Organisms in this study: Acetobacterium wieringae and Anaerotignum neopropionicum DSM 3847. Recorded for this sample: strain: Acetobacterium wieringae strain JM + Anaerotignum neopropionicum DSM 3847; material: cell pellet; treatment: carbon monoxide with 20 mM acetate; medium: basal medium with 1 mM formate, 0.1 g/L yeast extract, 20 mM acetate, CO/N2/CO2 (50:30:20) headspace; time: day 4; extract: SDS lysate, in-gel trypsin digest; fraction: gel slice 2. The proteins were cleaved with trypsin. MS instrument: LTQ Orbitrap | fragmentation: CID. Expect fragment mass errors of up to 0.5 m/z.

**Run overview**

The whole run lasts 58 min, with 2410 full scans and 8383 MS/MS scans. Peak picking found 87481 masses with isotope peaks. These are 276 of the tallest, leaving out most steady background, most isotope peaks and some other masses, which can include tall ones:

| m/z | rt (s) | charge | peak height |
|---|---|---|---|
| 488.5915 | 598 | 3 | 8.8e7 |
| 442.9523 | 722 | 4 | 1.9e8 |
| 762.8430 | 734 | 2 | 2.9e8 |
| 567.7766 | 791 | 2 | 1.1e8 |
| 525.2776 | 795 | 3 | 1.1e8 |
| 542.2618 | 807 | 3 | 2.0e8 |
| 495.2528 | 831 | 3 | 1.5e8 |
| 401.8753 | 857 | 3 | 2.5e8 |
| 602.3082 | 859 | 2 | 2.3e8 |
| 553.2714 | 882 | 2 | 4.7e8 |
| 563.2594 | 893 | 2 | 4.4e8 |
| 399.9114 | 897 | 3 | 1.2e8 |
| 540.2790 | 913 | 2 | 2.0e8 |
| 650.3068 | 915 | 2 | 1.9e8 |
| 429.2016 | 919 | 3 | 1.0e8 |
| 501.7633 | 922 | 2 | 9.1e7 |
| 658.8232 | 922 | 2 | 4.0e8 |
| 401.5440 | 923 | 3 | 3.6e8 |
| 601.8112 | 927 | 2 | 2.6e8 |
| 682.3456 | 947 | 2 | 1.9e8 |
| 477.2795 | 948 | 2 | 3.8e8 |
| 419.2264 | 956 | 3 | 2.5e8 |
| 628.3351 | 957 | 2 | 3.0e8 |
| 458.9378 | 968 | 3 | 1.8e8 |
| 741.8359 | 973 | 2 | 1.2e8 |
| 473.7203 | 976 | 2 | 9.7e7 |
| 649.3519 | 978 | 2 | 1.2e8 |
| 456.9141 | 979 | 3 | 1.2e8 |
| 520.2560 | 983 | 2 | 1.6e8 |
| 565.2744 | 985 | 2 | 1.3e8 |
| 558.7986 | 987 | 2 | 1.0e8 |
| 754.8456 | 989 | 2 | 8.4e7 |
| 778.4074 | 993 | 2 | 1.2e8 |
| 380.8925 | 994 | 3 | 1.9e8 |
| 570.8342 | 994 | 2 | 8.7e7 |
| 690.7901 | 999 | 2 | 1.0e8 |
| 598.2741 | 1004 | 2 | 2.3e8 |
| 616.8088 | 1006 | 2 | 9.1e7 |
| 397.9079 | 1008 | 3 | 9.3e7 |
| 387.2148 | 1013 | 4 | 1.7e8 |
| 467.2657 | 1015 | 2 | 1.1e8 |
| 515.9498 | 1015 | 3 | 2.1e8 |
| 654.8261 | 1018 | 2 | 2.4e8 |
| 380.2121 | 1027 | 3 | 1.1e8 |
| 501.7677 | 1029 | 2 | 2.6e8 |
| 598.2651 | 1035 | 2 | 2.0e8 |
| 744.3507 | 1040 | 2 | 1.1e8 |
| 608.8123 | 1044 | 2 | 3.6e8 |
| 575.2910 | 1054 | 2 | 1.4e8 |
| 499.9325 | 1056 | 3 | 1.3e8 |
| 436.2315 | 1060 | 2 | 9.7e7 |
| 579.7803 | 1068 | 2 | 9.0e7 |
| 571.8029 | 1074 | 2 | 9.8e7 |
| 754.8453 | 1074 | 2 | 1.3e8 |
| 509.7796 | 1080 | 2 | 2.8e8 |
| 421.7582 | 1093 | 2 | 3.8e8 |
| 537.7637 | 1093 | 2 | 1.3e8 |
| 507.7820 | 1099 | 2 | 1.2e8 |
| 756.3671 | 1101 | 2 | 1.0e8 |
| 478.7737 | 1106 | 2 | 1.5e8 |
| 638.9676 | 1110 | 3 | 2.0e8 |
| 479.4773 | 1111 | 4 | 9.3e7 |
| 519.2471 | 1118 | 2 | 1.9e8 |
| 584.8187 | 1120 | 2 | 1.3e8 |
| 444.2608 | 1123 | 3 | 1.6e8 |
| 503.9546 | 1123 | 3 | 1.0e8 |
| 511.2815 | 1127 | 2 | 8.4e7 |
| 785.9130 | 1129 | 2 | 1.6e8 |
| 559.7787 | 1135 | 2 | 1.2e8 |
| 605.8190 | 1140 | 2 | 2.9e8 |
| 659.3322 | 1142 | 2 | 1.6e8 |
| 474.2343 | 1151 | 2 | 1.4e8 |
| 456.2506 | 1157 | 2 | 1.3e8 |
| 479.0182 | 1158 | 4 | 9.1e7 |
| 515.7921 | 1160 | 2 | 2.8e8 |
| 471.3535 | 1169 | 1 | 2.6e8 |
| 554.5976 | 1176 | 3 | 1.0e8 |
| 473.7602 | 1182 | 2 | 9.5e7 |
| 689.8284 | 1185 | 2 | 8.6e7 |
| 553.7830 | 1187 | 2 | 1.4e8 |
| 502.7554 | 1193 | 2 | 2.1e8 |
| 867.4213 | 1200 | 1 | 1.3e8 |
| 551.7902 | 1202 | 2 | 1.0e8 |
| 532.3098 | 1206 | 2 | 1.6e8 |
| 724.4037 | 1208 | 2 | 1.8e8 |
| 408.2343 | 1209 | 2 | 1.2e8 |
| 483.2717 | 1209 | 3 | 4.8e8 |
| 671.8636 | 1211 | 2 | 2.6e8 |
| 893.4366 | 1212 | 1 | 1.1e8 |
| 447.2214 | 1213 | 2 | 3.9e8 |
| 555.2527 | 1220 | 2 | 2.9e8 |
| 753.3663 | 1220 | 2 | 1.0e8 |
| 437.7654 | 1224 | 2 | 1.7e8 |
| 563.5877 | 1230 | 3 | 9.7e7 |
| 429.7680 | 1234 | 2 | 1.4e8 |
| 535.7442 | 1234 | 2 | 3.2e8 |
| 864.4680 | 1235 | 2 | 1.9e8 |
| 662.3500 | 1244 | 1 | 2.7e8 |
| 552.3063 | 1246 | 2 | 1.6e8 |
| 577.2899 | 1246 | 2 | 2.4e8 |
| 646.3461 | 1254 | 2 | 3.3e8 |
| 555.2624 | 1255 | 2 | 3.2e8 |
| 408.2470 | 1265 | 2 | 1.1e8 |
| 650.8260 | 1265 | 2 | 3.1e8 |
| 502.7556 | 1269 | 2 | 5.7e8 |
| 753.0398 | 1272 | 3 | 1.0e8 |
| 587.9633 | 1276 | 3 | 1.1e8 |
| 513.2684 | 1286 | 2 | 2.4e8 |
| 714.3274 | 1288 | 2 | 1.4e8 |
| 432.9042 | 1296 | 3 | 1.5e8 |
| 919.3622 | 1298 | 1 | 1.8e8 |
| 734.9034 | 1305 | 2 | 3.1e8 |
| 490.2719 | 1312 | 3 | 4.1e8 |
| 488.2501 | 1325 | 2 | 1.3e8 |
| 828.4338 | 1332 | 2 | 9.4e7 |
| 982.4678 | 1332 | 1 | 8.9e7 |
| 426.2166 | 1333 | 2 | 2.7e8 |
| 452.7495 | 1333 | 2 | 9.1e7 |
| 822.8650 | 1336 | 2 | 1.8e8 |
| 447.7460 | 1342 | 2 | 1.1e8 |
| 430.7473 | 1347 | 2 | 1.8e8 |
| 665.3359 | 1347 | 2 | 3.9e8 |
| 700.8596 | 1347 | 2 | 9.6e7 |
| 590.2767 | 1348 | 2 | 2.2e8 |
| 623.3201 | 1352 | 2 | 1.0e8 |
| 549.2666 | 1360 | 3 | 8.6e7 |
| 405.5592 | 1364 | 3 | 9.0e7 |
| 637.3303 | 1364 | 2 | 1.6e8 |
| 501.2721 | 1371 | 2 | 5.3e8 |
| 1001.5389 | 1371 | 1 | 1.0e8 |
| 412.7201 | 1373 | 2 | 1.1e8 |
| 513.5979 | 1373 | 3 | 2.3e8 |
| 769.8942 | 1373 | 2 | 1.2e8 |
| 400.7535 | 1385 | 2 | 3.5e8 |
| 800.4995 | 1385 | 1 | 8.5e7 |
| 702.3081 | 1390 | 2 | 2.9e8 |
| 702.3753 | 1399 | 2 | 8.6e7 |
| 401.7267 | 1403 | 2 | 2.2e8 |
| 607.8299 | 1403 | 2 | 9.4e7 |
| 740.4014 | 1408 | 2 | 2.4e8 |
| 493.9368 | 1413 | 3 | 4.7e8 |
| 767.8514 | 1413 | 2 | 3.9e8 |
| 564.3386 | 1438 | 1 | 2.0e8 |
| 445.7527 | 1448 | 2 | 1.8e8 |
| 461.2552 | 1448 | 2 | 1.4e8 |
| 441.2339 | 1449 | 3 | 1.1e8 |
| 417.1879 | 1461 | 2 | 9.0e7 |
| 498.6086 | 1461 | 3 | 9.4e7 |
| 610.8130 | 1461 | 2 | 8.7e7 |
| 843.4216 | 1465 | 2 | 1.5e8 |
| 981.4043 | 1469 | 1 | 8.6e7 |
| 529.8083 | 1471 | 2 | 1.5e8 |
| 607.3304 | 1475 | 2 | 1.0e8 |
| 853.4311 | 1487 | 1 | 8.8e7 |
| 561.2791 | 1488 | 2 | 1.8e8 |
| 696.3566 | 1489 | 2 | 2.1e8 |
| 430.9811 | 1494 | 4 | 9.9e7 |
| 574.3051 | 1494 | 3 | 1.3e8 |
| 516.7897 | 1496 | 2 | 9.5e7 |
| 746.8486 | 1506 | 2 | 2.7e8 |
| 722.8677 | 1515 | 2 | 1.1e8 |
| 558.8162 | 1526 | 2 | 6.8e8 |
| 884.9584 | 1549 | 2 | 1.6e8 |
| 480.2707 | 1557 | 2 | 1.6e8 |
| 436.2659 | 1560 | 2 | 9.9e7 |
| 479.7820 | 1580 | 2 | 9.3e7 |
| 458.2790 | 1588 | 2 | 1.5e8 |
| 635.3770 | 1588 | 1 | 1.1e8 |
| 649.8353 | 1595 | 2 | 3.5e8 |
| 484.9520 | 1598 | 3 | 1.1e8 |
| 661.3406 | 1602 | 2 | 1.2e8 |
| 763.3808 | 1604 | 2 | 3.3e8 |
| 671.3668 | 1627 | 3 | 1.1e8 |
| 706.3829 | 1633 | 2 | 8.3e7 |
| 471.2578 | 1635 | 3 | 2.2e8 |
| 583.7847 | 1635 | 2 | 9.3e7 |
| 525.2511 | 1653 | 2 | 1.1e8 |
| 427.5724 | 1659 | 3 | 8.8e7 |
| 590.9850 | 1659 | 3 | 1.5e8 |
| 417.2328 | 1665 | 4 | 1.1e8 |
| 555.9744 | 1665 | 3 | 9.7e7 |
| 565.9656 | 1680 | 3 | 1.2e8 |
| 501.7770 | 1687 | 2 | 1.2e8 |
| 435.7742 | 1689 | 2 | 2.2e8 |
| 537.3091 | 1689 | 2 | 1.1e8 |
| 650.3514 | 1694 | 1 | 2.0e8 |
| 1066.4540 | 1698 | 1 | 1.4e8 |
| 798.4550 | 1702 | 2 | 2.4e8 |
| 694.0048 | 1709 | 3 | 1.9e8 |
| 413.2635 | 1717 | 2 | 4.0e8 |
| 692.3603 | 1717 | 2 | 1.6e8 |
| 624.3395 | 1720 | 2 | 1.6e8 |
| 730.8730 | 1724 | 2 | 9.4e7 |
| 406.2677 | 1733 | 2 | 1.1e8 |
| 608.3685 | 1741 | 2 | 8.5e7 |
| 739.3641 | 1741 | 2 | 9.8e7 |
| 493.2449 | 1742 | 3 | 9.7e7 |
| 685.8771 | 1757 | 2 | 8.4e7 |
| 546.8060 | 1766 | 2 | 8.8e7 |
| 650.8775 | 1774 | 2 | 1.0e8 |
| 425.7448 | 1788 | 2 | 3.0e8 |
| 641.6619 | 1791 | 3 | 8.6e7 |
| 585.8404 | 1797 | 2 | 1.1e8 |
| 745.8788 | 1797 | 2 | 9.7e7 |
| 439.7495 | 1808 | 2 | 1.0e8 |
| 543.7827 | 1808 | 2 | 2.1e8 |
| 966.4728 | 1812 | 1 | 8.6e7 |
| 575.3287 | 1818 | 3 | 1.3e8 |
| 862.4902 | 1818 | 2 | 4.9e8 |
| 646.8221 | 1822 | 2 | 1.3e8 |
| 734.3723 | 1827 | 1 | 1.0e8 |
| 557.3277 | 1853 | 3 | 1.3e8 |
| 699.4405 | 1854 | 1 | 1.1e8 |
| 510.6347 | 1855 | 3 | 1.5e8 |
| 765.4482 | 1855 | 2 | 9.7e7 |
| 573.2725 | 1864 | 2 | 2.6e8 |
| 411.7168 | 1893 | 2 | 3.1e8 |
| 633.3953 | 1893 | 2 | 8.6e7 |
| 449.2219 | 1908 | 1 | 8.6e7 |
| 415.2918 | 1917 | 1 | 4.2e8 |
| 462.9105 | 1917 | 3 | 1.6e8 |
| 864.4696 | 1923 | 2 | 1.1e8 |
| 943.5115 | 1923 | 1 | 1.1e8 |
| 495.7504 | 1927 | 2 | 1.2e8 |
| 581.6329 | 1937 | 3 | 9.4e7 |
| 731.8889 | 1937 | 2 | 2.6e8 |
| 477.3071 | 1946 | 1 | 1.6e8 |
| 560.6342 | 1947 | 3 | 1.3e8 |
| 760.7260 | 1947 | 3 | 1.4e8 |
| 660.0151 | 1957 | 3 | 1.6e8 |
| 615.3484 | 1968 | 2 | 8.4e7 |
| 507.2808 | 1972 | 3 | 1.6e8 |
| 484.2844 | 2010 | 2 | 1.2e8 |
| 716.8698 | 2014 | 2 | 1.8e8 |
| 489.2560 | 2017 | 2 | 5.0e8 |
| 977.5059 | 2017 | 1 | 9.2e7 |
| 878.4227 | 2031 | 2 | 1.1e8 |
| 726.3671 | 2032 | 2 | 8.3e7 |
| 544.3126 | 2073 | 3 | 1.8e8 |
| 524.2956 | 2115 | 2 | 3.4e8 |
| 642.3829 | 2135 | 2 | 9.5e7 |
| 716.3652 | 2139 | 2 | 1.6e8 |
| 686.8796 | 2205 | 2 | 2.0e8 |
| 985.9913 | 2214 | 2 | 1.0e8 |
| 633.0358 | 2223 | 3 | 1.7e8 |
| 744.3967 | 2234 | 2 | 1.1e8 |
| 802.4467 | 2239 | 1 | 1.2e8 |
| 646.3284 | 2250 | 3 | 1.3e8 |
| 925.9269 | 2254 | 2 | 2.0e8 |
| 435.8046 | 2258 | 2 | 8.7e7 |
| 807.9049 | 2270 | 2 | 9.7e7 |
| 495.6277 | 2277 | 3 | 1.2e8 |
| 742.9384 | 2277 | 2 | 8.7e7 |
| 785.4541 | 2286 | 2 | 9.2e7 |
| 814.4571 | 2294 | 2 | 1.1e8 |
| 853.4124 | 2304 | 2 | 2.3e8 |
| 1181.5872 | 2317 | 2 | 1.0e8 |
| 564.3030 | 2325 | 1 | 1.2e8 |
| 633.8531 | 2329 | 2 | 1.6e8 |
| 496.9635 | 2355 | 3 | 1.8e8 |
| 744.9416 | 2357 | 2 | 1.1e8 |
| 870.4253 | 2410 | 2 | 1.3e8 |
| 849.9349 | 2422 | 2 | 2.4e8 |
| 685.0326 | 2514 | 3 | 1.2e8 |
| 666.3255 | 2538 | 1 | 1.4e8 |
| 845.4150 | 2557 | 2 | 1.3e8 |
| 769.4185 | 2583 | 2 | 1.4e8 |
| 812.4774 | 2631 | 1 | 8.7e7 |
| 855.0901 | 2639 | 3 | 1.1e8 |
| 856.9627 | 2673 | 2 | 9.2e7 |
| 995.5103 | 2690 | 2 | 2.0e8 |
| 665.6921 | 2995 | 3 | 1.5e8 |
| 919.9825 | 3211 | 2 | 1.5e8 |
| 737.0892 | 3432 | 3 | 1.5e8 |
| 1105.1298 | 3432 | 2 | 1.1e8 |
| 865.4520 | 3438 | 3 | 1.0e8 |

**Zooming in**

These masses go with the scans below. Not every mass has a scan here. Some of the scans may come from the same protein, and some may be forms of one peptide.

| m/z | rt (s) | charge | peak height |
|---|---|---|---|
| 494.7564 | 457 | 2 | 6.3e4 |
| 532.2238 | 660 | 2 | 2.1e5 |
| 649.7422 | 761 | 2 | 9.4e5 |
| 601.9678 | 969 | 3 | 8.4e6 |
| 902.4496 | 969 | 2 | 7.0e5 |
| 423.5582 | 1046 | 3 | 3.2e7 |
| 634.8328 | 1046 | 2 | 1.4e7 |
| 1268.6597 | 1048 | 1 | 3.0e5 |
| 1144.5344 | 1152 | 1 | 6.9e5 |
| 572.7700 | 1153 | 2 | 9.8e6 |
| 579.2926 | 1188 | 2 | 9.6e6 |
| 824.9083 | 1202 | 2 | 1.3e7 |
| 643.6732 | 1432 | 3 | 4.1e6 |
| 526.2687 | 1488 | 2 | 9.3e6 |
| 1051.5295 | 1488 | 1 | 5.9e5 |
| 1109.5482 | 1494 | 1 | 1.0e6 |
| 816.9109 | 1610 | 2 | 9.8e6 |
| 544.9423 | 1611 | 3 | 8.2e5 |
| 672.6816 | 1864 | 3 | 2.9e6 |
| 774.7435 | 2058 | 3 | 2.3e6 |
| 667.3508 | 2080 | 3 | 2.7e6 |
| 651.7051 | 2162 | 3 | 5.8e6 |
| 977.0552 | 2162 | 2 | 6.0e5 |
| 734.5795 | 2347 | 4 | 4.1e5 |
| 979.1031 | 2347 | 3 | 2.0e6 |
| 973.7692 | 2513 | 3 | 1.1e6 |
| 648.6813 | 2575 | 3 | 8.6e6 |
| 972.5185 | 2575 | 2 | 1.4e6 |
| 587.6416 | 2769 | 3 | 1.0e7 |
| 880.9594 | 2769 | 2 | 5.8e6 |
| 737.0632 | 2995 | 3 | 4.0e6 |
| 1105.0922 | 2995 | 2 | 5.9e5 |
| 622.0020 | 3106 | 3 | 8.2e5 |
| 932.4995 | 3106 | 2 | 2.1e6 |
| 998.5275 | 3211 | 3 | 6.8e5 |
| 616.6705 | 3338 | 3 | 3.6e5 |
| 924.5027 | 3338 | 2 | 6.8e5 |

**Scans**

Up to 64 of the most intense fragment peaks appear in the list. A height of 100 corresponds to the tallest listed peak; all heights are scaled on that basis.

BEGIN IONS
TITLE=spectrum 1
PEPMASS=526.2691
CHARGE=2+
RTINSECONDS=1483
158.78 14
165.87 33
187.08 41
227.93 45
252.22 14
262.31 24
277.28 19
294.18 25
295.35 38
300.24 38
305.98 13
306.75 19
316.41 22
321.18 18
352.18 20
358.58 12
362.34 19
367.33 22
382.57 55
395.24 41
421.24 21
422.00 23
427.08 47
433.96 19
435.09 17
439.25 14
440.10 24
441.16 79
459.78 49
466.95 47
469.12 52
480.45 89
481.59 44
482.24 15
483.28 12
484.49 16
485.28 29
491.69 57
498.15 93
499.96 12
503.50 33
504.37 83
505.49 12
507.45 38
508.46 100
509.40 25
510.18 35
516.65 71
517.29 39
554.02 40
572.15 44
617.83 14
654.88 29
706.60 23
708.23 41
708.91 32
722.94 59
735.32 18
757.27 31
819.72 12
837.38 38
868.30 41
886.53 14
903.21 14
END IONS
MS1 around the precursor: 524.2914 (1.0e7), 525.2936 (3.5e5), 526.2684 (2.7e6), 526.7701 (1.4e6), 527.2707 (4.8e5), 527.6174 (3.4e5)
Explained peaks:
y4: 480.45
b5: 572.15
a2: 187.08
y6: 708.23
precursor-H2O²⁺: 517.29
y2: 295.35
y7: 837.38
b7: 757.27
a3: 316.41
b8: 886.53
Peptide call: TLEEVGKEF (95%)

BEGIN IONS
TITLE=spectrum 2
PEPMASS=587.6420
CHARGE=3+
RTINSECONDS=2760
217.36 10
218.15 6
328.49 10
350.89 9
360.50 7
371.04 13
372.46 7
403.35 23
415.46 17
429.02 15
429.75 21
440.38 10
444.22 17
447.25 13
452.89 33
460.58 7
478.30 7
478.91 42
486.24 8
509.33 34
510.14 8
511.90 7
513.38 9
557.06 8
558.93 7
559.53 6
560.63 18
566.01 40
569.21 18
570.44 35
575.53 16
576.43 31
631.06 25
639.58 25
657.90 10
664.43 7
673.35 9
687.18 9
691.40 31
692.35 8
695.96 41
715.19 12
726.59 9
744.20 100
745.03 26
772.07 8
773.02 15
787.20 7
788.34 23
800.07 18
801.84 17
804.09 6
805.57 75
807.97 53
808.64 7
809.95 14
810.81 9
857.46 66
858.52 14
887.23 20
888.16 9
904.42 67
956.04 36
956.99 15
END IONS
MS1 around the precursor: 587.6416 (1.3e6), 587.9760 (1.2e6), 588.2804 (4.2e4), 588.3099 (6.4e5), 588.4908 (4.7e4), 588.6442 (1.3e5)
Explained peaks:
b7: 744.20
y7: 805.57
y8: 904.42
b8: 857.46
b15²⁺: 807.97
b9²⁺: 478.91
y12²⁺: 695.96
y10²⁺: 566.01
y9²⁺: 509.33
y8²⁺: 452.89
y5: 576.43
y6: 691.40
b7 isotope: 745.03
y11²⁺: 639.58
y7²⁺: 403.35
y7-NH3: 788.34
y14²⁺: 809.95
b8 isotope: 858.52
b4: 371.04
y4: 447.25
b12²⁺: 657.90
y6-H2O: 673.35
y6 isotope: 692.35
y7-H2O: 787.20
Peptide call: AADIIM[Oxidation]ILVNDETQAK (99%)

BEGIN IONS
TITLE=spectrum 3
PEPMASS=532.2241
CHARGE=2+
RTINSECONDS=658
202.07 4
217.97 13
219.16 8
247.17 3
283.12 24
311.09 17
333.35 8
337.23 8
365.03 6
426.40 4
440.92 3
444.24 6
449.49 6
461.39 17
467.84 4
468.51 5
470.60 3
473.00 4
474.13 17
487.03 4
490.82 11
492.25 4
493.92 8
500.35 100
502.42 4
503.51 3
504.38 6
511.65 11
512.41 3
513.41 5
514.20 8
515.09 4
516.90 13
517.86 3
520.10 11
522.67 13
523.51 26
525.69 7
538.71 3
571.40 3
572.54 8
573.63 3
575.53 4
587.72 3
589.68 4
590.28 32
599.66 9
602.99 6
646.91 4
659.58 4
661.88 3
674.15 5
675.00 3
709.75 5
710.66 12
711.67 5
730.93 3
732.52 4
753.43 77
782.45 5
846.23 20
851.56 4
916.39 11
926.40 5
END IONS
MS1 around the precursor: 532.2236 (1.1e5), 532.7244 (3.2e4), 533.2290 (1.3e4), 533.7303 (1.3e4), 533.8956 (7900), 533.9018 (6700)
Explained peaks:
y6: 753.43
y5: 590.28
precursor-H2O²⁺: 523.51
a2: 283.12
b6: 846.23
b3: 474.13
y4: 461.39
b2: 311.09
y2: 217.97
y7: 916.39
y3: 333.35
y4-NH3: 444.24
Peptide call: M[Oxidation]YYEQDAK (99%)

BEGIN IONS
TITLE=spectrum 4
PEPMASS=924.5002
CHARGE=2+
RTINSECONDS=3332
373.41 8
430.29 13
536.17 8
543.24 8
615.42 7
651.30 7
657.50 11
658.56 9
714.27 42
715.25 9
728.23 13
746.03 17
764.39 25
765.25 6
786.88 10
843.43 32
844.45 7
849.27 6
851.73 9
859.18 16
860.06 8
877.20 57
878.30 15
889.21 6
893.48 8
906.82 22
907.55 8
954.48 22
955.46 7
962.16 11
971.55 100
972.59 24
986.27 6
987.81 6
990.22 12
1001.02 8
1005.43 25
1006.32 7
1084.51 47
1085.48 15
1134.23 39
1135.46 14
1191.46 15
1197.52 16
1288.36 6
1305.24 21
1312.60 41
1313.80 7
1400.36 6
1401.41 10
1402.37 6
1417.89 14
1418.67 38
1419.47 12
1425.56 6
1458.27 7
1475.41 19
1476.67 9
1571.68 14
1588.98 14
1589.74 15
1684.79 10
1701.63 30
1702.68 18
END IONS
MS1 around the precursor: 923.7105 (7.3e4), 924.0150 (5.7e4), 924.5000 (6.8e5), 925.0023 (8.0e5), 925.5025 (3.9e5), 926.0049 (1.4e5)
Explained peaks:
y9: 971.55
b8: 877.20
y10: 1084.51
y7: 714.27
y12: 1312.60
b10: 1134.23
b13: 1418.67
y8: 843.43
b16: 1701.63
b9: 1005.43
b7: 764.39
y9 isotope: 972.59
y9-NH3: 954.48
b12: 1305.24
b14: 1475.41
b16 isotope: 1702.68
b7-H2O: 746.03
b8-H2O: 859.18
y11: 1197.52
y10 isotope: 1085.48
b11: 1191.46
b8 isotope: 878.30
b15-NH3: 1571.68
y4: 430.29
b13 isotope: 1419.47
y6: 657.50
b16-NH3: 1684.79
b13-NH3: 1401.41
y14²⁺: 786.88
y7 isotope: 715.25
y5: 543.24
b8-H2O isotope: 860.06
b5: 536.17
y8 isotope: 844.45
b6: 651.30
y12 isotope: 1313.80
y9-NH3 isotope: 955.46
b9 isotope: 1006.32
b13-NH3 isotope: 1402.37
b7 isotope: 765.25
b12-NH3: 1288.36
y13: 1425.56
a8: 849.27
b13-H2O: 1400.36
Peptide call: GMSFLDLIQEGNLGLIK (99%)

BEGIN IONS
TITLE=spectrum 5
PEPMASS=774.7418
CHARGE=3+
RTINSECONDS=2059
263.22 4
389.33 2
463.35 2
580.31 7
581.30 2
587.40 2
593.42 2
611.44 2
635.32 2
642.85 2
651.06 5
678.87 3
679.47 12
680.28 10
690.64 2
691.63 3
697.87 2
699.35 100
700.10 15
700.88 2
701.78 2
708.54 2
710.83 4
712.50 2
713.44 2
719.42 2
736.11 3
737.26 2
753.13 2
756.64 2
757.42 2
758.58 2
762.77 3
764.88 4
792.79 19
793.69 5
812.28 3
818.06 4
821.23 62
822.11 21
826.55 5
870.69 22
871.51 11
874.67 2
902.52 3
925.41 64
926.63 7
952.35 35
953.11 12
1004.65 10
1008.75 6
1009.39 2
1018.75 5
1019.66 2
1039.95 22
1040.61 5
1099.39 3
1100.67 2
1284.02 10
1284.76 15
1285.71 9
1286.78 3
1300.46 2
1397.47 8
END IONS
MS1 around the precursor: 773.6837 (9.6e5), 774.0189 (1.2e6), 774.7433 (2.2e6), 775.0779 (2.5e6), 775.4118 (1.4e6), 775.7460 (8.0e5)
Explained peaks:
y13²⁺: 699.35
b8: 925.41
b19²⁺: 1039.95
b18²⁺: 1004.65
y13: 1397.47
b7: 826.55
y12²⁺: 651.06
b15²⁺: 818.06
b13²⁺: 710.83
y8: 902.52
b6: 713.44
b8²⁺: 463.35
y12: 1300.46
Peptide call: NIHYGQIVPPSDVDVIM[Oxidation]IAPK (90%)

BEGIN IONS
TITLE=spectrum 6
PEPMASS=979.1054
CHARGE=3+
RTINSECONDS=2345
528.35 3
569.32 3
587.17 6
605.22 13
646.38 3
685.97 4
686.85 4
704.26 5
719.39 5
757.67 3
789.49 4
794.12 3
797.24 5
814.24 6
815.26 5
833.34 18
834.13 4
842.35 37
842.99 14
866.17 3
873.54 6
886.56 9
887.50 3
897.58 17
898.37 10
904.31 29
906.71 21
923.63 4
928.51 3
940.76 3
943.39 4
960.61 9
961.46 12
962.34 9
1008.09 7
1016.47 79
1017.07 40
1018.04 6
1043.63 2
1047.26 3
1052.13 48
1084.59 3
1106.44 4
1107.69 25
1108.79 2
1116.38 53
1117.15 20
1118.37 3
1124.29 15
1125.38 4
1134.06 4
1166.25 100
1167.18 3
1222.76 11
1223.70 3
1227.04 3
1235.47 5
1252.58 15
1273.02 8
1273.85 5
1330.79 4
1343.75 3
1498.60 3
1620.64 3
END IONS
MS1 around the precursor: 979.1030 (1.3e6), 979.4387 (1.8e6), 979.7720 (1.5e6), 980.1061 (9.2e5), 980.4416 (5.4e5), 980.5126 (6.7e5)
Explained peaks:
y19²⁺: 1166.25
y16²⁺: 1016.47
y18²⁺: 1116.38
y17²⁺ or b19²⁺: 1052.13
y13²⁺: 842.35
b9: 904.31
y18-H2O²⁺: 1107.69
y14²⁺: 906.71
y6 or b8: 833.34
y14-H2O²⁺: 897.58
b12: 1252.58
b6: 605.22
b10: 961.46
y20²⁺: 1222.76
y7: 962.34
y21²⁺: 1273.02
b6-H2O: 587.17
b7: 704.26
b12-NH3: 1235.47
b11-H2O: 1106.44
b10-H2O: 943.39
Peptide call: AGFDTLVEAGYQPENAYFEC[Carbamidomethyl]IHEM[Oxidation]K (99%)

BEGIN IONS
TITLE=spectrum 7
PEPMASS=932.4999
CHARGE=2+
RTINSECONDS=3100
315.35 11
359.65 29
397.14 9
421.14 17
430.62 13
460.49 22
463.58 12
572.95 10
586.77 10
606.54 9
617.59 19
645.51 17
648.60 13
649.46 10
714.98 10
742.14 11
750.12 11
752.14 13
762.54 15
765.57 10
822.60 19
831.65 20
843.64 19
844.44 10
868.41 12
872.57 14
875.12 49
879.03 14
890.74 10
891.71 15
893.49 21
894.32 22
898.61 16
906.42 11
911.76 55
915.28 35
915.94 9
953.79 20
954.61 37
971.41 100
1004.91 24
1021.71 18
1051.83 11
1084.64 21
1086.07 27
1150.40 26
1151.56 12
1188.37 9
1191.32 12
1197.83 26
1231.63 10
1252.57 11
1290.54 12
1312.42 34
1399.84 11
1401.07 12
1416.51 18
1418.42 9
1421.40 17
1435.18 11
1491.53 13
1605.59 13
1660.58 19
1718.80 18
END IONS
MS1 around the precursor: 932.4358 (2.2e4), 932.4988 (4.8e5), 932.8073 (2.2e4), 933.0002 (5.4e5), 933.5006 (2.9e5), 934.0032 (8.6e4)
Against scan 4, this peptide measures about 16.00 Da heavier. Recurring here: scan 4's y8, y9, y10, y11 and y12. Moved by the same mass: scan 4's b8 to 893.49, b9 to 1021.71, b10 to 1150.40.
Explained peaks:
y9: 971.41
y9-NH3: 954.61
y12: 1312.42
b10: 1150.40
y11: 1197.83
b8: 893.49
y10: 1084.64
y8: 843.64
b9: 1021.71
b4-H2O: 421.14
b7-H2O: 762.54
b10 isotope: 1151.56
Peptide call: GM[Oxidation]SFLDLIQEGNLGLIK (99%)

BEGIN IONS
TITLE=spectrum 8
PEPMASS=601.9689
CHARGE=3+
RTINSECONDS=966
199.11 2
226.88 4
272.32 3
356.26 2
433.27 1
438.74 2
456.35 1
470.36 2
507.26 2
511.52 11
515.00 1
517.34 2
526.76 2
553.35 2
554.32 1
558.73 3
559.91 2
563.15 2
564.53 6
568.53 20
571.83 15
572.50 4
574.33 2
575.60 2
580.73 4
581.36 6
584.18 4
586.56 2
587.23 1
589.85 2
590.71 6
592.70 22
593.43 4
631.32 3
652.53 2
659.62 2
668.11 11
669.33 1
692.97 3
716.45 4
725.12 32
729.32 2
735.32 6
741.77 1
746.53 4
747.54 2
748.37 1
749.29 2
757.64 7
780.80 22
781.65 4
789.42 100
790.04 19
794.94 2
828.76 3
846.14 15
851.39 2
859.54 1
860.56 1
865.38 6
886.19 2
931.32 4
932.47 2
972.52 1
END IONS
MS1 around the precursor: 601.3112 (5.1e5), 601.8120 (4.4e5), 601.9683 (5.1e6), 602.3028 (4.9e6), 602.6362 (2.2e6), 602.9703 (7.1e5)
Explained peaks:
y13²⁺: 789.42
y12²⁺: 725.12
y13-H2O²⁺ or y13-NH3²⁺: 780.80
y9²⁺: 568.53
y14²⁺: 846.14
y8²⁺: 511.52
y11²⁺: 668.11
y7: 865.38
b5-NH3: 581.36
y13³⁺: 526.76
Peptide call: ILENQANRPNFNAM[Oxidation]R (99%)

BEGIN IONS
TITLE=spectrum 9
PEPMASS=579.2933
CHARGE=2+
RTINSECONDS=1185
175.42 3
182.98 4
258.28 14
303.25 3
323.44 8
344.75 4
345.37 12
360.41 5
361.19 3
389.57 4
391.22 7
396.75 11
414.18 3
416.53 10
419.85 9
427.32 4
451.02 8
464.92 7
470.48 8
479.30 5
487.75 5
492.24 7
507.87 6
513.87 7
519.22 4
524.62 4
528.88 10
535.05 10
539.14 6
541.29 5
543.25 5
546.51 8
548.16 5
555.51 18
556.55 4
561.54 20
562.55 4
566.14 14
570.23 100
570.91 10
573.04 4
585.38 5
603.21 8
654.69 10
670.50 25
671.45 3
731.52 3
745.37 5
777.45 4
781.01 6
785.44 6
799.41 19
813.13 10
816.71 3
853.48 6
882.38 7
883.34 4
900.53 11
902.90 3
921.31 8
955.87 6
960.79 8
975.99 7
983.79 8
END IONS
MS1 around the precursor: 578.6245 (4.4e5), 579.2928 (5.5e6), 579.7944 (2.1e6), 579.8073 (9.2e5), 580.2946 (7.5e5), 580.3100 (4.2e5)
Explained peaks:
precursor-H2O²⁺: 570.23
y6: 670.50
y7: 799.41
y5: 555.51
b3: 258.28
y3: 345.37
y8: 900.53
y10-H2O²⁺: 535.05
b6: 603.21
b6-H2O: 585.38
y5 isotope: 556.55
y6 isotope: 671.45
Peptide call: AGETEDPIGIR (99%)

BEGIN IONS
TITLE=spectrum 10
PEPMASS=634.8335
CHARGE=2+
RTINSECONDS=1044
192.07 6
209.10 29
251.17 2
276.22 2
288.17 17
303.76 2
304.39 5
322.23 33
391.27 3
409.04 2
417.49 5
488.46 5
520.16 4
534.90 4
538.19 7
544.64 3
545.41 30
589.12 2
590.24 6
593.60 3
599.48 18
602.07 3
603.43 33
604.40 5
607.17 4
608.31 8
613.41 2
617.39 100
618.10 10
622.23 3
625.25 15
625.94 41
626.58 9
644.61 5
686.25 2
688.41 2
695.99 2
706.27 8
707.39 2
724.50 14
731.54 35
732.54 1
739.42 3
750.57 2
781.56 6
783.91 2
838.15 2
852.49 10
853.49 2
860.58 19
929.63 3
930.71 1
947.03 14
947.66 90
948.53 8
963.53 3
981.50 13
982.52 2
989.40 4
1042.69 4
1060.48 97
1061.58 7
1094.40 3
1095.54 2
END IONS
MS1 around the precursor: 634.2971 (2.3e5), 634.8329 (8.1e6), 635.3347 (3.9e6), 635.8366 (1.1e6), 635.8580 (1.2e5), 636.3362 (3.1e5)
Explained peaks:
y10: 1060.48
y9: 947.66
precursor-H2O²⁺: 625.94
y7: 731.54
b3: 322.23
y5: 545.41
b2: 209.10
y8: 860.58
y11²⁺: 599.48
y2: 288.17
b6: 625.25
b7: 724.50
b10: 981.50
b9: 852.49
b7-H2O: 706.27
y9 isotope: 948.53
y10 isotope: 1061.58
b5: 538.19
b8: 781.56
y4: 488.46
y6: 644.61
b5-H2O: 520.16
y10-H2O: 1042.69
b6-H2O: 607.17
b10-H2O: 963.53
y9-H2O: 929.63
b4-H2O: 391.27
b11: 1094.40
b10 isotope: 982.52
b9 isotope: 853.49
b7-H2O isotope: 707.39
b11 isotope: 1095.54
y9-H2O isotope: 930.71
y7 isotope: 732.54
Peptide call: AHLSESVGAELR (99%)

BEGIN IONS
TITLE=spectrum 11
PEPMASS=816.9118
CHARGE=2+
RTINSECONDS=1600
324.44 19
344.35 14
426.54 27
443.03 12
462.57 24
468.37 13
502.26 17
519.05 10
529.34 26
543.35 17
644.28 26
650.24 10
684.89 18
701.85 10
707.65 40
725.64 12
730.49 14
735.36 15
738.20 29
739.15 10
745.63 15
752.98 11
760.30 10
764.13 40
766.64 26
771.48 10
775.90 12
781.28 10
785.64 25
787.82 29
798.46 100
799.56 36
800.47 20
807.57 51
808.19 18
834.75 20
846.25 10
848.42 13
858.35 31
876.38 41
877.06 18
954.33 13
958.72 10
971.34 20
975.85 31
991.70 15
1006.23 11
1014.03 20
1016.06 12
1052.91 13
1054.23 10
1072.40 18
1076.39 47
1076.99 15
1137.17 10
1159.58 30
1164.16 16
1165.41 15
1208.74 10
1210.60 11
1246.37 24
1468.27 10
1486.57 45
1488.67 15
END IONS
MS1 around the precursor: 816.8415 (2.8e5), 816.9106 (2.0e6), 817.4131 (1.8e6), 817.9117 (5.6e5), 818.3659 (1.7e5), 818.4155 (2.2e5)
Explained peaks:
precursor-H2O²⁺: 807.57
y10: 1076.39
b15: 1486.57
y8: 876.38
y6: 644.28
y12: 1246.37
b10-H2O: 971.34
b11-H2O: 1072.40
y5: 543.35
y15²⁺: 781.28
Peptide call: AEADGLTVMTTPEAVK (99%)

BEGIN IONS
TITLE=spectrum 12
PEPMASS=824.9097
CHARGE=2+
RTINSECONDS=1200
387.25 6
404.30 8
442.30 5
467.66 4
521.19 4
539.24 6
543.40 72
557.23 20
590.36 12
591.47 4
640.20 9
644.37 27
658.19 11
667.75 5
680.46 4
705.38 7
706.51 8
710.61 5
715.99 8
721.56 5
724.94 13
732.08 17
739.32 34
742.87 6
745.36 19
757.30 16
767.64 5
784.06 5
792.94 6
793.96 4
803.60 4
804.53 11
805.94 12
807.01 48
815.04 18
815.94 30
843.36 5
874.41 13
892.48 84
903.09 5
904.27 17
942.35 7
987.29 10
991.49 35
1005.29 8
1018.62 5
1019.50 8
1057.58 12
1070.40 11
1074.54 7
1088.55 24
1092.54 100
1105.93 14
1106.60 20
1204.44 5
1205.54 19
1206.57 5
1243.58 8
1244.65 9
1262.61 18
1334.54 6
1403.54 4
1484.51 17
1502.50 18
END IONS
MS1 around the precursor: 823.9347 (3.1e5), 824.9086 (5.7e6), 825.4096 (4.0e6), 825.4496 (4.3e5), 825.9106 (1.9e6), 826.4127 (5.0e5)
Relative to scan 11, this peptide measures about 16.00 Da heavier. Shared peaks include that scan's y5 and y6. Moved by the same mass: scan 11's b15 to 1502.50, y8 to 892.48, y10 to 1092.54, y12 to 1262.61.
Explained peaks:
y10: 1092.54
y8: 892.48
y5: 543.40
y9: 991.49
b8-H2O: 739.32
precursor-H2O²⁺: 815.94
y6: 644.37
b11-H2O: 1088.55
b11: 1106.60
b6: 557.23
y11: 1205.54
y7: 745.36
b15: 1502.50
y12: 1262.61
b9: 904.27
b8: 757.30
y8-H2O: 874.41
y14²⁺: 724.94
b7: 658.19
b10-H2O: 987.29
b7-H2O: 640.20
y12-H2O: 1244.65
y14-H2O²⁺: 715.99
b10: 1005.29
y10-H2O: 1074.54
b6-H2O: 539.24
b4: 387.25
y11 isotope: 1206.57
b14: 1403.54
Peptide call: AEADGLTVM[Oxidation]TTPEAVK (99%)

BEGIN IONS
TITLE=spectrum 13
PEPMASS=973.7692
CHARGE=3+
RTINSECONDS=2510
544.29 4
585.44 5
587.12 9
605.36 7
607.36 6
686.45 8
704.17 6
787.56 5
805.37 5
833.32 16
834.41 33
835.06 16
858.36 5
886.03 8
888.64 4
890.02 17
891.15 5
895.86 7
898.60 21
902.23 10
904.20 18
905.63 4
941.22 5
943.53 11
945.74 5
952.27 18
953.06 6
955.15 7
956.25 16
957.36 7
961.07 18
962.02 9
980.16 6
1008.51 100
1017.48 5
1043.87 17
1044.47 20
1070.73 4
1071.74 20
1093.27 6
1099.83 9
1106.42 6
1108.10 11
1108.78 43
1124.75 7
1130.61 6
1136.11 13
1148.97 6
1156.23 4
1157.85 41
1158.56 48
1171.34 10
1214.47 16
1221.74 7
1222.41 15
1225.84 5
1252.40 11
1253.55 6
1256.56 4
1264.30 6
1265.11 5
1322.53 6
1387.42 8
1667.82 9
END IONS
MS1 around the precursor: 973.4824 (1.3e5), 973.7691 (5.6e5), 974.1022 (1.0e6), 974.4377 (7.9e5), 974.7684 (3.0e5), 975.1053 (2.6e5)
Against scan 6, this peptide measures about 16.01 Da lighter. Shared peaks include scan 6's b7, b9, b10 and b12. Shifted by that mass, divided by the ion's charge: scan 6's y13²⁺ to 834.41, y14²⁺ to 898.60, y16²⁺ to 1008.51, y18²⁺ to 1108.78, y19²⁺ to 1157.85.
Explained peaks:
y16²⁺: 1008.51
y18²⁺: 1108.78
y19²⁺: 1157.85
y13²⁺: 834.41
y14²⁺: 898.60
b9: 904.20
b10: 961.07
y17²⁺: 1043.87
b8: 833.32
y20²⁺: 1214.47
b12: 1252.40
y18-NH3²⁺ or y18-H2O²⁺: 1099.83
b6-H2O: 587.12
b10 isotope: 962.02
y19-H2O²⁺: 1148.97
b11-H2O: 1106.42
b12 isotope: 1253.55
y22²⁺: 1322.53
b7: 704.17
y8: 1093.27
Peptide call: AGFDTLVEAGYQPENAYFEC[Carbamidomethyl]IHEMK (99%)

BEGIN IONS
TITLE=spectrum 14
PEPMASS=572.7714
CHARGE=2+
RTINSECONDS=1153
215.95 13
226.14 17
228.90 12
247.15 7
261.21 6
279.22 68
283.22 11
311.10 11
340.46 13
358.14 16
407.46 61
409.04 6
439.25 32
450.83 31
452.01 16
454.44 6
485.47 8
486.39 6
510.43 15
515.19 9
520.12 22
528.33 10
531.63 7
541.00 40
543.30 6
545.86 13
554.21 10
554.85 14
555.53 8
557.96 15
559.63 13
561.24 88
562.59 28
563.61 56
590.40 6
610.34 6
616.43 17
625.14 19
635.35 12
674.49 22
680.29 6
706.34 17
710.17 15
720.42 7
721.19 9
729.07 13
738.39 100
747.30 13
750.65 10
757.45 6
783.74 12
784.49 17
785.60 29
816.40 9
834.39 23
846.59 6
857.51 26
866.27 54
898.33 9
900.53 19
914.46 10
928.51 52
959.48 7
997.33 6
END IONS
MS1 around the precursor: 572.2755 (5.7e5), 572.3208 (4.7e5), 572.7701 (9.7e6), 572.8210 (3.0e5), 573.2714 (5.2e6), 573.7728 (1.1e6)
Explained peaks:
b6: 738.39
y2: 279.22
y3: 407.46
precursor-H2O²⁺: 563.61
b7: 866.27
b3: 439.25
y7: 834.39
y4: 520.12
b5: 625.14
y6: 706.34
y5: 635.35
a2: 283.22
b2: 311.10
b6-NH3: 721.19
y7-H2O: 816.40
b6-H2O: 720.42
y8: 997.33
Peptide call: M[Oxidation]YQADIKPY (99%)

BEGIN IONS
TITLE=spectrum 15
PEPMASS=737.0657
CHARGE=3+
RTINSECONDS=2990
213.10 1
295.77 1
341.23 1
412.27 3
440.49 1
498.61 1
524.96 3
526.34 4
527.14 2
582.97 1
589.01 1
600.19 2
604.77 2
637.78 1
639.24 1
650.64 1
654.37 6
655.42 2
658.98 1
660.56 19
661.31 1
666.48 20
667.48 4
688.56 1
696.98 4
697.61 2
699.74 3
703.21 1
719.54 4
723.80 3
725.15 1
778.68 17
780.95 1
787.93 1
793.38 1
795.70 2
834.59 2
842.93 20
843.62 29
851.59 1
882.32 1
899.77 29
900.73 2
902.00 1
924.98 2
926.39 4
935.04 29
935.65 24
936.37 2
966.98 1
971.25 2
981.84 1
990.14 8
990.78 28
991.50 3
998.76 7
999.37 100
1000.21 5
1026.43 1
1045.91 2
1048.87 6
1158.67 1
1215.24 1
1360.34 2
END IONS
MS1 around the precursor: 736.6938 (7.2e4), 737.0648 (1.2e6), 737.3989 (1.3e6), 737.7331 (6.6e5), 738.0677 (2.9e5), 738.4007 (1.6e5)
Explained peaks:
y17²⁺: 999.37
y16²⁺: 935.04
y15²⁺: 899.77
b15²⁺: 843.62
y14²⁺: 842.93
y17-H2O³⁺: 660.56
y13²⁺: 778.68
y17-H2O²⁺: 990.14
y18²⁺: 1048.87
b6: 654.37
y9²⁺: 526.34
y12²⁺: 696.98
b4: 412.27
y18³⁺: 699.74
b6 isotope: 655.42
Peptide call: IVQALEYDLIGDIKNEFTK (99%)

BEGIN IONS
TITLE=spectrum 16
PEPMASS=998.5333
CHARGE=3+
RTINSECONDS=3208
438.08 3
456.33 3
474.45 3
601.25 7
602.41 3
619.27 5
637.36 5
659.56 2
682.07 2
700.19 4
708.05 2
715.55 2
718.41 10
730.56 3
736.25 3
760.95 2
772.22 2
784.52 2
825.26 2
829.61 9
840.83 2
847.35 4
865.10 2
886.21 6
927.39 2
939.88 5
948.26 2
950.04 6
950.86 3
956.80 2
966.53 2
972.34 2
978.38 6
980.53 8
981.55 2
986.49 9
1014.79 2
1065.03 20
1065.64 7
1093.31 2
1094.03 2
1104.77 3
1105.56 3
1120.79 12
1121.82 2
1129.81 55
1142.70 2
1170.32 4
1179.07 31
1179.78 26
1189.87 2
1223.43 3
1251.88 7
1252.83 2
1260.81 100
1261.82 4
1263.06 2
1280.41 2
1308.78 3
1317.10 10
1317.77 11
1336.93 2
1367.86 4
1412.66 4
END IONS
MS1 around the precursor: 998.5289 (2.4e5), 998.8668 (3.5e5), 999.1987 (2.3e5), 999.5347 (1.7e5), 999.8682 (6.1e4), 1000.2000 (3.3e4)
Explained peaks:
y22²⁺: 1260.81
y20²⁺: 1129.81
y21²⁺: 1179.07
y19²⁺: 1065.03
y20-H2O²⁺: 1120.79
y23²⁺: 1317.10
b7-H2O: 718.41
y15²⁺: 829.61
y17²⁺: 950.04
y16²⁺: 886.21
b6-H2O: 619.27
b6: 637.36
b8-H2O: 847.35
y24²⁺: 1367.86
b11: 1223.43
b5: 474.45
b7: 736.25
y18²⁺: 1014.79
y6: 715.55
y14²⁺: 772.22
y10: 1142.70
b9: 966.53
Peptide call: TGTTLYVETEQLDSTVLENALIEAVKR (99%)

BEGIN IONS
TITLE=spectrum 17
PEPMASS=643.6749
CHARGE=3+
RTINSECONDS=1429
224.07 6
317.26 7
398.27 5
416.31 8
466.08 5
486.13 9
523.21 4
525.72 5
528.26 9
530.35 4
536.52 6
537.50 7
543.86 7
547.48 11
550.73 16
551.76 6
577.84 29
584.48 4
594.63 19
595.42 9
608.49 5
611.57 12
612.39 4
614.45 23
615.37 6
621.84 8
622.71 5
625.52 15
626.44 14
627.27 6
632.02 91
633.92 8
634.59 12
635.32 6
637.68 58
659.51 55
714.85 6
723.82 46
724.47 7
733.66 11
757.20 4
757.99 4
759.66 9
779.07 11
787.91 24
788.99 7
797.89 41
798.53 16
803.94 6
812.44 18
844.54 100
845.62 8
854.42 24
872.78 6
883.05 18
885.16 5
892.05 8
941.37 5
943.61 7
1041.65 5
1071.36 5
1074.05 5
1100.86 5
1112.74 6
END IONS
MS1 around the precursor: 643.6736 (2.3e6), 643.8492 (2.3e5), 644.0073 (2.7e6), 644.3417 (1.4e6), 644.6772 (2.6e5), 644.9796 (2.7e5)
Explained peaks:
y15²⁺: 844.54
precursor-H2O³⁺: 637.68
y12²⁺: 659.51
y13²⁺: 723.82
b14-H2O²⁺: 797.89
y11²⁺: 577.84
y14²⁺: 787.91
b15-H2O²⁺: 854.42
y6: 614.45
b16-H2O²⁺: 883.05
y8: 812.44
b9-NH3²⁺ or b9-H2O²⁺: 550.73
y14-H2O²⁺: 779.07
b13-H2O²⁺: 733.66
y3: 317.26
y6 isotope: 615.37
y9: 941.37
Peptide call: QLLQEYGREPTPAEIGK (99%)

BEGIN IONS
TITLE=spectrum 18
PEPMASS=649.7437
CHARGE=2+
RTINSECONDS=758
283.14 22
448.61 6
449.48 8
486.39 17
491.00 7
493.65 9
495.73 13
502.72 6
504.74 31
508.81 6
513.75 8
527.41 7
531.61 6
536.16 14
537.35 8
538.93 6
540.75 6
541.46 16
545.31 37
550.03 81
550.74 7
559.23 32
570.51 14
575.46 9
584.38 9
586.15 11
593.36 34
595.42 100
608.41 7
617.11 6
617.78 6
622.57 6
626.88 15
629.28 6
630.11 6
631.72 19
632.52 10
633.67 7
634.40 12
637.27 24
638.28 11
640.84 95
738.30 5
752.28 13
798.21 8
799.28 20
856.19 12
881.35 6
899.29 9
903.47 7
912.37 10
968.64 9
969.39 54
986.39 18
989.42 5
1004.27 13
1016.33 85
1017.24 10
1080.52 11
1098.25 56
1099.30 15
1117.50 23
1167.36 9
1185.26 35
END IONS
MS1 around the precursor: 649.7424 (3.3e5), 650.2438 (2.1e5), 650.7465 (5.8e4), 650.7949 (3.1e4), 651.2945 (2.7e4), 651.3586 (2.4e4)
Explained peaks:
precursor-H2O²⁺: 640.84
b9: 1016.33
y9²⁺: 550.03
y9: 1098.25
y8: 969.39
y10: 1185.26
y10²⁺: 593.36
b10²⁺: 559.23
y5: 637.27
b10: 1117.50
y2: 283.14
b7: 799.28
y9 isotope: 1099.30
y6: 752.28
b8: 856.19
y5 isotope: 638.28
b9 isotope: 1017.24
y7: 912.37
y10-H2O: 1167.36
y10-H2O²⁺: 584.38
b9²⁺: 508.81
y9-H2O²⁺: 540.75
Peptide call: ISEGC[Carbamidomethyl]DHGC[Carbamidomethyl]TY (99%)

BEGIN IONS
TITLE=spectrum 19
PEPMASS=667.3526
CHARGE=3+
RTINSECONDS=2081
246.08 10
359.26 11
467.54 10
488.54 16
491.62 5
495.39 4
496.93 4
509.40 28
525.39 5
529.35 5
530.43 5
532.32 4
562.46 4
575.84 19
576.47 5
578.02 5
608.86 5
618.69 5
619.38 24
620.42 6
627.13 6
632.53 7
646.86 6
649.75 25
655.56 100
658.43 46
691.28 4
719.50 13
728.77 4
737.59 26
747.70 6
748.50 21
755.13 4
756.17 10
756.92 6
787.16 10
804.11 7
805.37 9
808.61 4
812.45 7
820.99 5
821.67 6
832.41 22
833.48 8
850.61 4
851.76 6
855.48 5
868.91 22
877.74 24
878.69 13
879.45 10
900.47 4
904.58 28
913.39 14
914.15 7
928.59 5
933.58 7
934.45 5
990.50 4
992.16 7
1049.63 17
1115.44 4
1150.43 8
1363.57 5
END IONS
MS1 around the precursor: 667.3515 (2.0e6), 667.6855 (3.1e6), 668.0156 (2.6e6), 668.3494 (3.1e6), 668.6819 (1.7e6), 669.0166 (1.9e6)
Explained peaks:
b17-H2O²⁺: 904.58
b5-H2O: 509.40
b7 or y13²⁺: 737.59
y5: 619.38
y7 or b16²⁺: 877.74
y6: 748.50
y10²⁺: 575.84
y9: 1049.63
y4: 488.54
b17²⁺: 913.39
b7-H2O: 719.50
y3: 359.26
y2: 246.08
y14²⁺: 787.16
b9-H2O²⁺: 467.54
y10: 1150.43
y11²⁺: 632.53
b15²⁺: 821.67
y5 isotope: 620.42
b12²⁺: 627.13
y9²⁺: 525.39
b8: 850.61
b11²⁺: 562.46
Peptide call: EIGKVPLLTGDEEMELAR (99%)

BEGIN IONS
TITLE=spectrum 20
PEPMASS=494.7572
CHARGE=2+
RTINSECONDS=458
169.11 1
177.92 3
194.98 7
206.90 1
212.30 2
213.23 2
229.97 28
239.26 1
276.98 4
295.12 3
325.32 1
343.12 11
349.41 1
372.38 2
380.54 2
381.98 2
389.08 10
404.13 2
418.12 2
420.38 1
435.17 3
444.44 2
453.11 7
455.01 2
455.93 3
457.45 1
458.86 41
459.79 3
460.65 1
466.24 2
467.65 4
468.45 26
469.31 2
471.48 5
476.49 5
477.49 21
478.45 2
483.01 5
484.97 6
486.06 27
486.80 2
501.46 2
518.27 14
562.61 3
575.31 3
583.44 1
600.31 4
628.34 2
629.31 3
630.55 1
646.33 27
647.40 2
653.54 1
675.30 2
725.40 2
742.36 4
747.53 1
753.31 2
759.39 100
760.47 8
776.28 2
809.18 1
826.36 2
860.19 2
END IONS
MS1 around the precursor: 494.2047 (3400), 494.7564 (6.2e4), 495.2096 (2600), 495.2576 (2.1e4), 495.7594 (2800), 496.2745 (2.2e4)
Explained peaks:
y6: 759.39
b2: 229.97
y5: 646.33
precursor-H2O²⁺: 486.06
y4: 518.27
b3: 343.12
y3: 389.08
y6 isotope: 760.47
y6-NH3: 742.36
b5: 600.31
y5-NH3: 629.31
y5-H2O: 628.34
y5 isotope: 647.40
Peptide call: TQLQENQK (99%)

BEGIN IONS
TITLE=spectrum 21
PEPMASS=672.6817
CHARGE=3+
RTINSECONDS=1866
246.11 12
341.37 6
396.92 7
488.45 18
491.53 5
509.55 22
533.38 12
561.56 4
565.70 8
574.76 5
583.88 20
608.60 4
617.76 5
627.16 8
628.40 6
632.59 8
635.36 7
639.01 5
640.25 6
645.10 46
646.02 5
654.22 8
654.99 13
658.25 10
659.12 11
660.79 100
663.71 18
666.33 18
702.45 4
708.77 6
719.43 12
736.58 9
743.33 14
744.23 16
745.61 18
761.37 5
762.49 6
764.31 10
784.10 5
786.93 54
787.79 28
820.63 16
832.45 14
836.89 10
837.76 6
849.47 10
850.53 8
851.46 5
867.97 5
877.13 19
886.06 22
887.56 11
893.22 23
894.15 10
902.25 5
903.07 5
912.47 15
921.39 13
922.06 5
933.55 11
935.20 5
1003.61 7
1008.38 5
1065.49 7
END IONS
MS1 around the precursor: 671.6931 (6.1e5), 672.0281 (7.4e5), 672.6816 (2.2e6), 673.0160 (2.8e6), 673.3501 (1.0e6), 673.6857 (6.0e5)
Relative to scan 19, this peptide measures about 15.99 Da heavier. The peaks in common include scan 19's y2 and y4. Shifted by that mass, divided by the ion's charge: scan 19's b17²⁺ to 921.39, y5 to 635.36, y6 to 764.31, y9 to 1065.49, y9²⁺ to 533.38.
Explained peaks:
y7: 893.22
b16²⁺: 886.06
y10²⁺: 583.88
b16-H2O²⁺: 877.13
y13²⁺: 745.61
y4: 488.45
b17-H2O²⁺: 912.47
b8-H2O: 832.45
b17²⁺: 921.39
y9²⁺: 533.38
b7-H2O: 719.43
y2: 246.11
b9-H2O: 933.55
y16²⁺: 887.56
y6: 764.31
y7 isotope: 894.15
y9: 1065.49
y5: 635.36
y11²⁺: 640.25
y8: 1008.38
Peptide call: EIGKVPLLTGDEEM[Oxidation]ELAR (99%)

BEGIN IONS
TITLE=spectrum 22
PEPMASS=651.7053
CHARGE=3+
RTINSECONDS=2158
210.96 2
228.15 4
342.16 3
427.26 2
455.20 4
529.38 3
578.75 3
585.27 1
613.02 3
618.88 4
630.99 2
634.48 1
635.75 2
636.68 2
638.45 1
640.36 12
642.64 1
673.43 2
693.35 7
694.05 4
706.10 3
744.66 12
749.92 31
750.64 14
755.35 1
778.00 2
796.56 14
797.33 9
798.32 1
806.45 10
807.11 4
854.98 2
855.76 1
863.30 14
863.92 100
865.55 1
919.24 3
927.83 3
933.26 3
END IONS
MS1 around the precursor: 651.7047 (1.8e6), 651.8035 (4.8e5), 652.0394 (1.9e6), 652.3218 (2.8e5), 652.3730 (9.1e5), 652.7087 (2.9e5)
Explained peaks:
y15²⁺: 863.92
y13²⁺: 749.92
y14²⁺: 806.45
y12²⁺: 693.35
b2: 228.15
b4: 455.20
y16³⁺: 618.88
b3: 342.16
y16²⁺: 927.83
y11²⁺: 636.68
a4: 427.26
Peptide call: VQNIINELQGEKIDVIK (90%)

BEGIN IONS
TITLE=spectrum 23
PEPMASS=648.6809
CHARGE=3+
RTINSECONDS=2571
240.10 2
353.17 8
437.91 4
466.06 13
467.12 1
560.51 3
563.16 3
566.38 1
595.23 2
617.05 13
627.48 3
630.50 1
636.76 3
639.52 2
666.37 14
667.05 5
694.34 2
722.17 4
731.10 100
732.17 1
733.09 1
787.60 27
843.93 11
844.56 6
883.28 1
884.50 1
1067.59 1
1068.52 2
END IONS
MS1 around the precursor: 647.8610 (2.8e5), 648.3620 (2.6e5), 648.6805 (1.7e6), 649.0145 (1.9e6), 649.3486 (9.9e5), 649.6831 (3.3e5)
Explained peaks:
y12²⁺: 731.10
y13²⁺: 787.60
y11²⁺: 666.37
b4-H2O: 466.06
y10²⁺: 617.05
y14²⁺: 843.93
b3-H2O: 353.17
y9²⁺: 560.51
y14³⁺: 563.16
b5-H2O: 595.23
b2-H2O: 240.10
b6-H2O: 694.34
b4-H2O isotope: 467.12
Peptide call: EQLIEVLNTLTEREEK (90%)

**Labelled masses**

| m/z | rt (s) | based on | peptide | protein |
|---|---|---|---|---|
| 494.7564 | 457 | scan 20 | TQLQENQK | fbp |
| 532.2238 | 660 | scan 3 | M[Oxidation]YYEQDAK | ilvC |
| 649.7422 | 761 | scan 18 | ISEGC[Carbamidomethyl]DHGC[Carbamidomethyl]TY | rimO |
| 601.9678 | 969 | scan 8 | ILENQANRPNFNAM[Oxidation]R | ilvC |
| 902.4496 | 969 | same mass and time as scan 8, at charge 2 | ILENQANRPNFNAM[Oxidation]R | ilvC |
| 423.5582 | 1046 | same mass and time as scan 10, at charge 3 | AHLSESVGAELR | ilvC |
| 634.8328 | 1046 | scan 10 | AHLSESVGAELR | ilvC |
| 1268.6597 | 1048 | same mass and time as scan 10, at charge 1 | AHLSESVGAELR | ilvC |
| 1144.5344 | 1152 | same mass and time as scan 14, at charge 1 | M[Oxidation]YQADIKPY | ilvC |
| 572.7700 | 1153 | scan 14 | M[Oxidation]YQADIKPY | ilvC |
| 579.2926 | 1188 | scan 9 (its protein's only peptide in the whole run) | AGETEDPIGIR | Ig domain-containing protein (A0A5D0WKE1) (rests on one peptide) |
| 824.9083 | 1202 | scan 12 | AEADGLTVM[Oxidation]TTPEAVK | ilvC |
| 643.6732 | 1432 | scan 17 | QLLQEYGREPTPAEIGK | sigA |
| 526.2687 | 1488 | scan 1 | TLEEVGKEF | sigA |
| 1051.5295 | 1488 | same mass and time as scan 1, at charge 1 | TLEEVGKEF | sigA |
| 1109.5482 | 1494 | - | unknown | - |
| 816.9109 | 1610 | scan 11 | AEADGLTVMTTPEAVK | ilvC |
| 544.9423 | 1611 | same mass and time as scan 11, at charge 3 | AEADGLTVMTTPEAVK | ilvC |
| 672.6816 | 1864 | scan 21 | EIGKVPLLTGDEEM[Oxidation]ELAR | sigA |
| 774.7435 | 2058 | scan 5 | NIHYGQIVPPSDVDVIM[Oxidation]IAPK | ilvC |
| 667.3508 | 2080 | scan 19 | EIGKVPLLTGDEEMELAR | sigA |
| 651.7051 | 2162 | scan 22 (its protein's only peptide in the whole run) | VQNIINELQGEKIDVIK | nusA (rests on one peptide) |
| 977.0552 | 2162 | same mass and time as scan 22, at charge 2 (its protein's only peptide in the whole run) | VQNIINELQGEKIDVIK | nusA (rests on one peptide) |
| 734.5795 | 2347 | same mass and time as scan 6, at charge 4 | AGFDTLVEAGYQPENAYFEC[Carbamidomethyl]IHEM[Oxidation]K | ilvC |
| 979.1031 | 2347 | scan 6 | AGFDTLVEAGYQPENAYFEC[Carbamidomethyl]IHEM[Oxidation]K | ilvC |
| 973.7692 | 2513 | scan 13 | AGFDTLVEAGYQPENAYFEC[Carbamidomethyl]IHEMK | ilvC |
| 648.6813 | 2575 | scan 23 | EQLIEVLNTLTEREEK | sigA |
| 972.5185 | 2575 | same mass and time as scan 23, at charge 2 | EQLIEVLNTLTEREEK | sigA |
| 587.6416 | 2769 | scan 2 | AADIIM[Oxidation]ILVNDETQAK | ilvC |
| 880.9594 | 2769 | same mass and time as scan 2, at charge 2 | AADIIM[Oxidation]ILVNDETQAK | ilvC |
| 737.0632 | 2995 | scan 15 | IVQALEYDLIGDIKNEFTK | rimO |
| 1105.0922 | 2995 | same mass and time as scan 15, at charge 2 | IVQALEYDLIGDIKNEFTK | rimO |
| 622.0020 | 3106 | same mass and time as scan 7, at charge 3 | GM[Oxidation]SFLDLIQEGNLGLIK | sigA |
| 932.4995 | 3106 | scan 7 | GM[Oxidation]SFLDLIQEGNLGLIK | sigA |
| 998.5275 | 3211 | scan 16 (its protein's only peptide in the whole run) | TGTTLYVETEQLDSTVLENALIEAVKR | phospholipase D (A0A5D0WHP5) (rests on one peptide) |
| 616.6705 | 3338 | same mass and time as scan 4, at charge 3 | GMSFLDLIQEGNLGLIK | sigA |
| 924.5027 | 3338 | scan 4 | GMSFLDLIQEGNLGLIK | sigA |

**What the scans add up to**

- Scans 1, 4, 7, 17, 19, 21 and 23: 5 peptides of RNA polymerase sigma factor SigA (sigA, A0A1F2PL56). These scans cover residues 120-137, 169-185, 240-256, 313-328 and 343-351 of its 383 residues.
- Scans 2, 3, 5, 6, 8, 10, 11, 12, 13 and 14: 8 peptides of Ketol-acid reductoisomerase (NADP(+)) (ilvC, A0A136WBH6, Anaerotignum neopropionicum). These scans cover residues 4-11, 57-97, 111-131, 209-233, 292-306 and 311-322 of its 328 residues.
- Scans 15 and 18: 2 peptides of Ribosomal protein uS12 methylthiotransferase RimO (rimO, A0A5D0WSM3). These scans cover residues 157-167 and 432-450 of its 450 residues.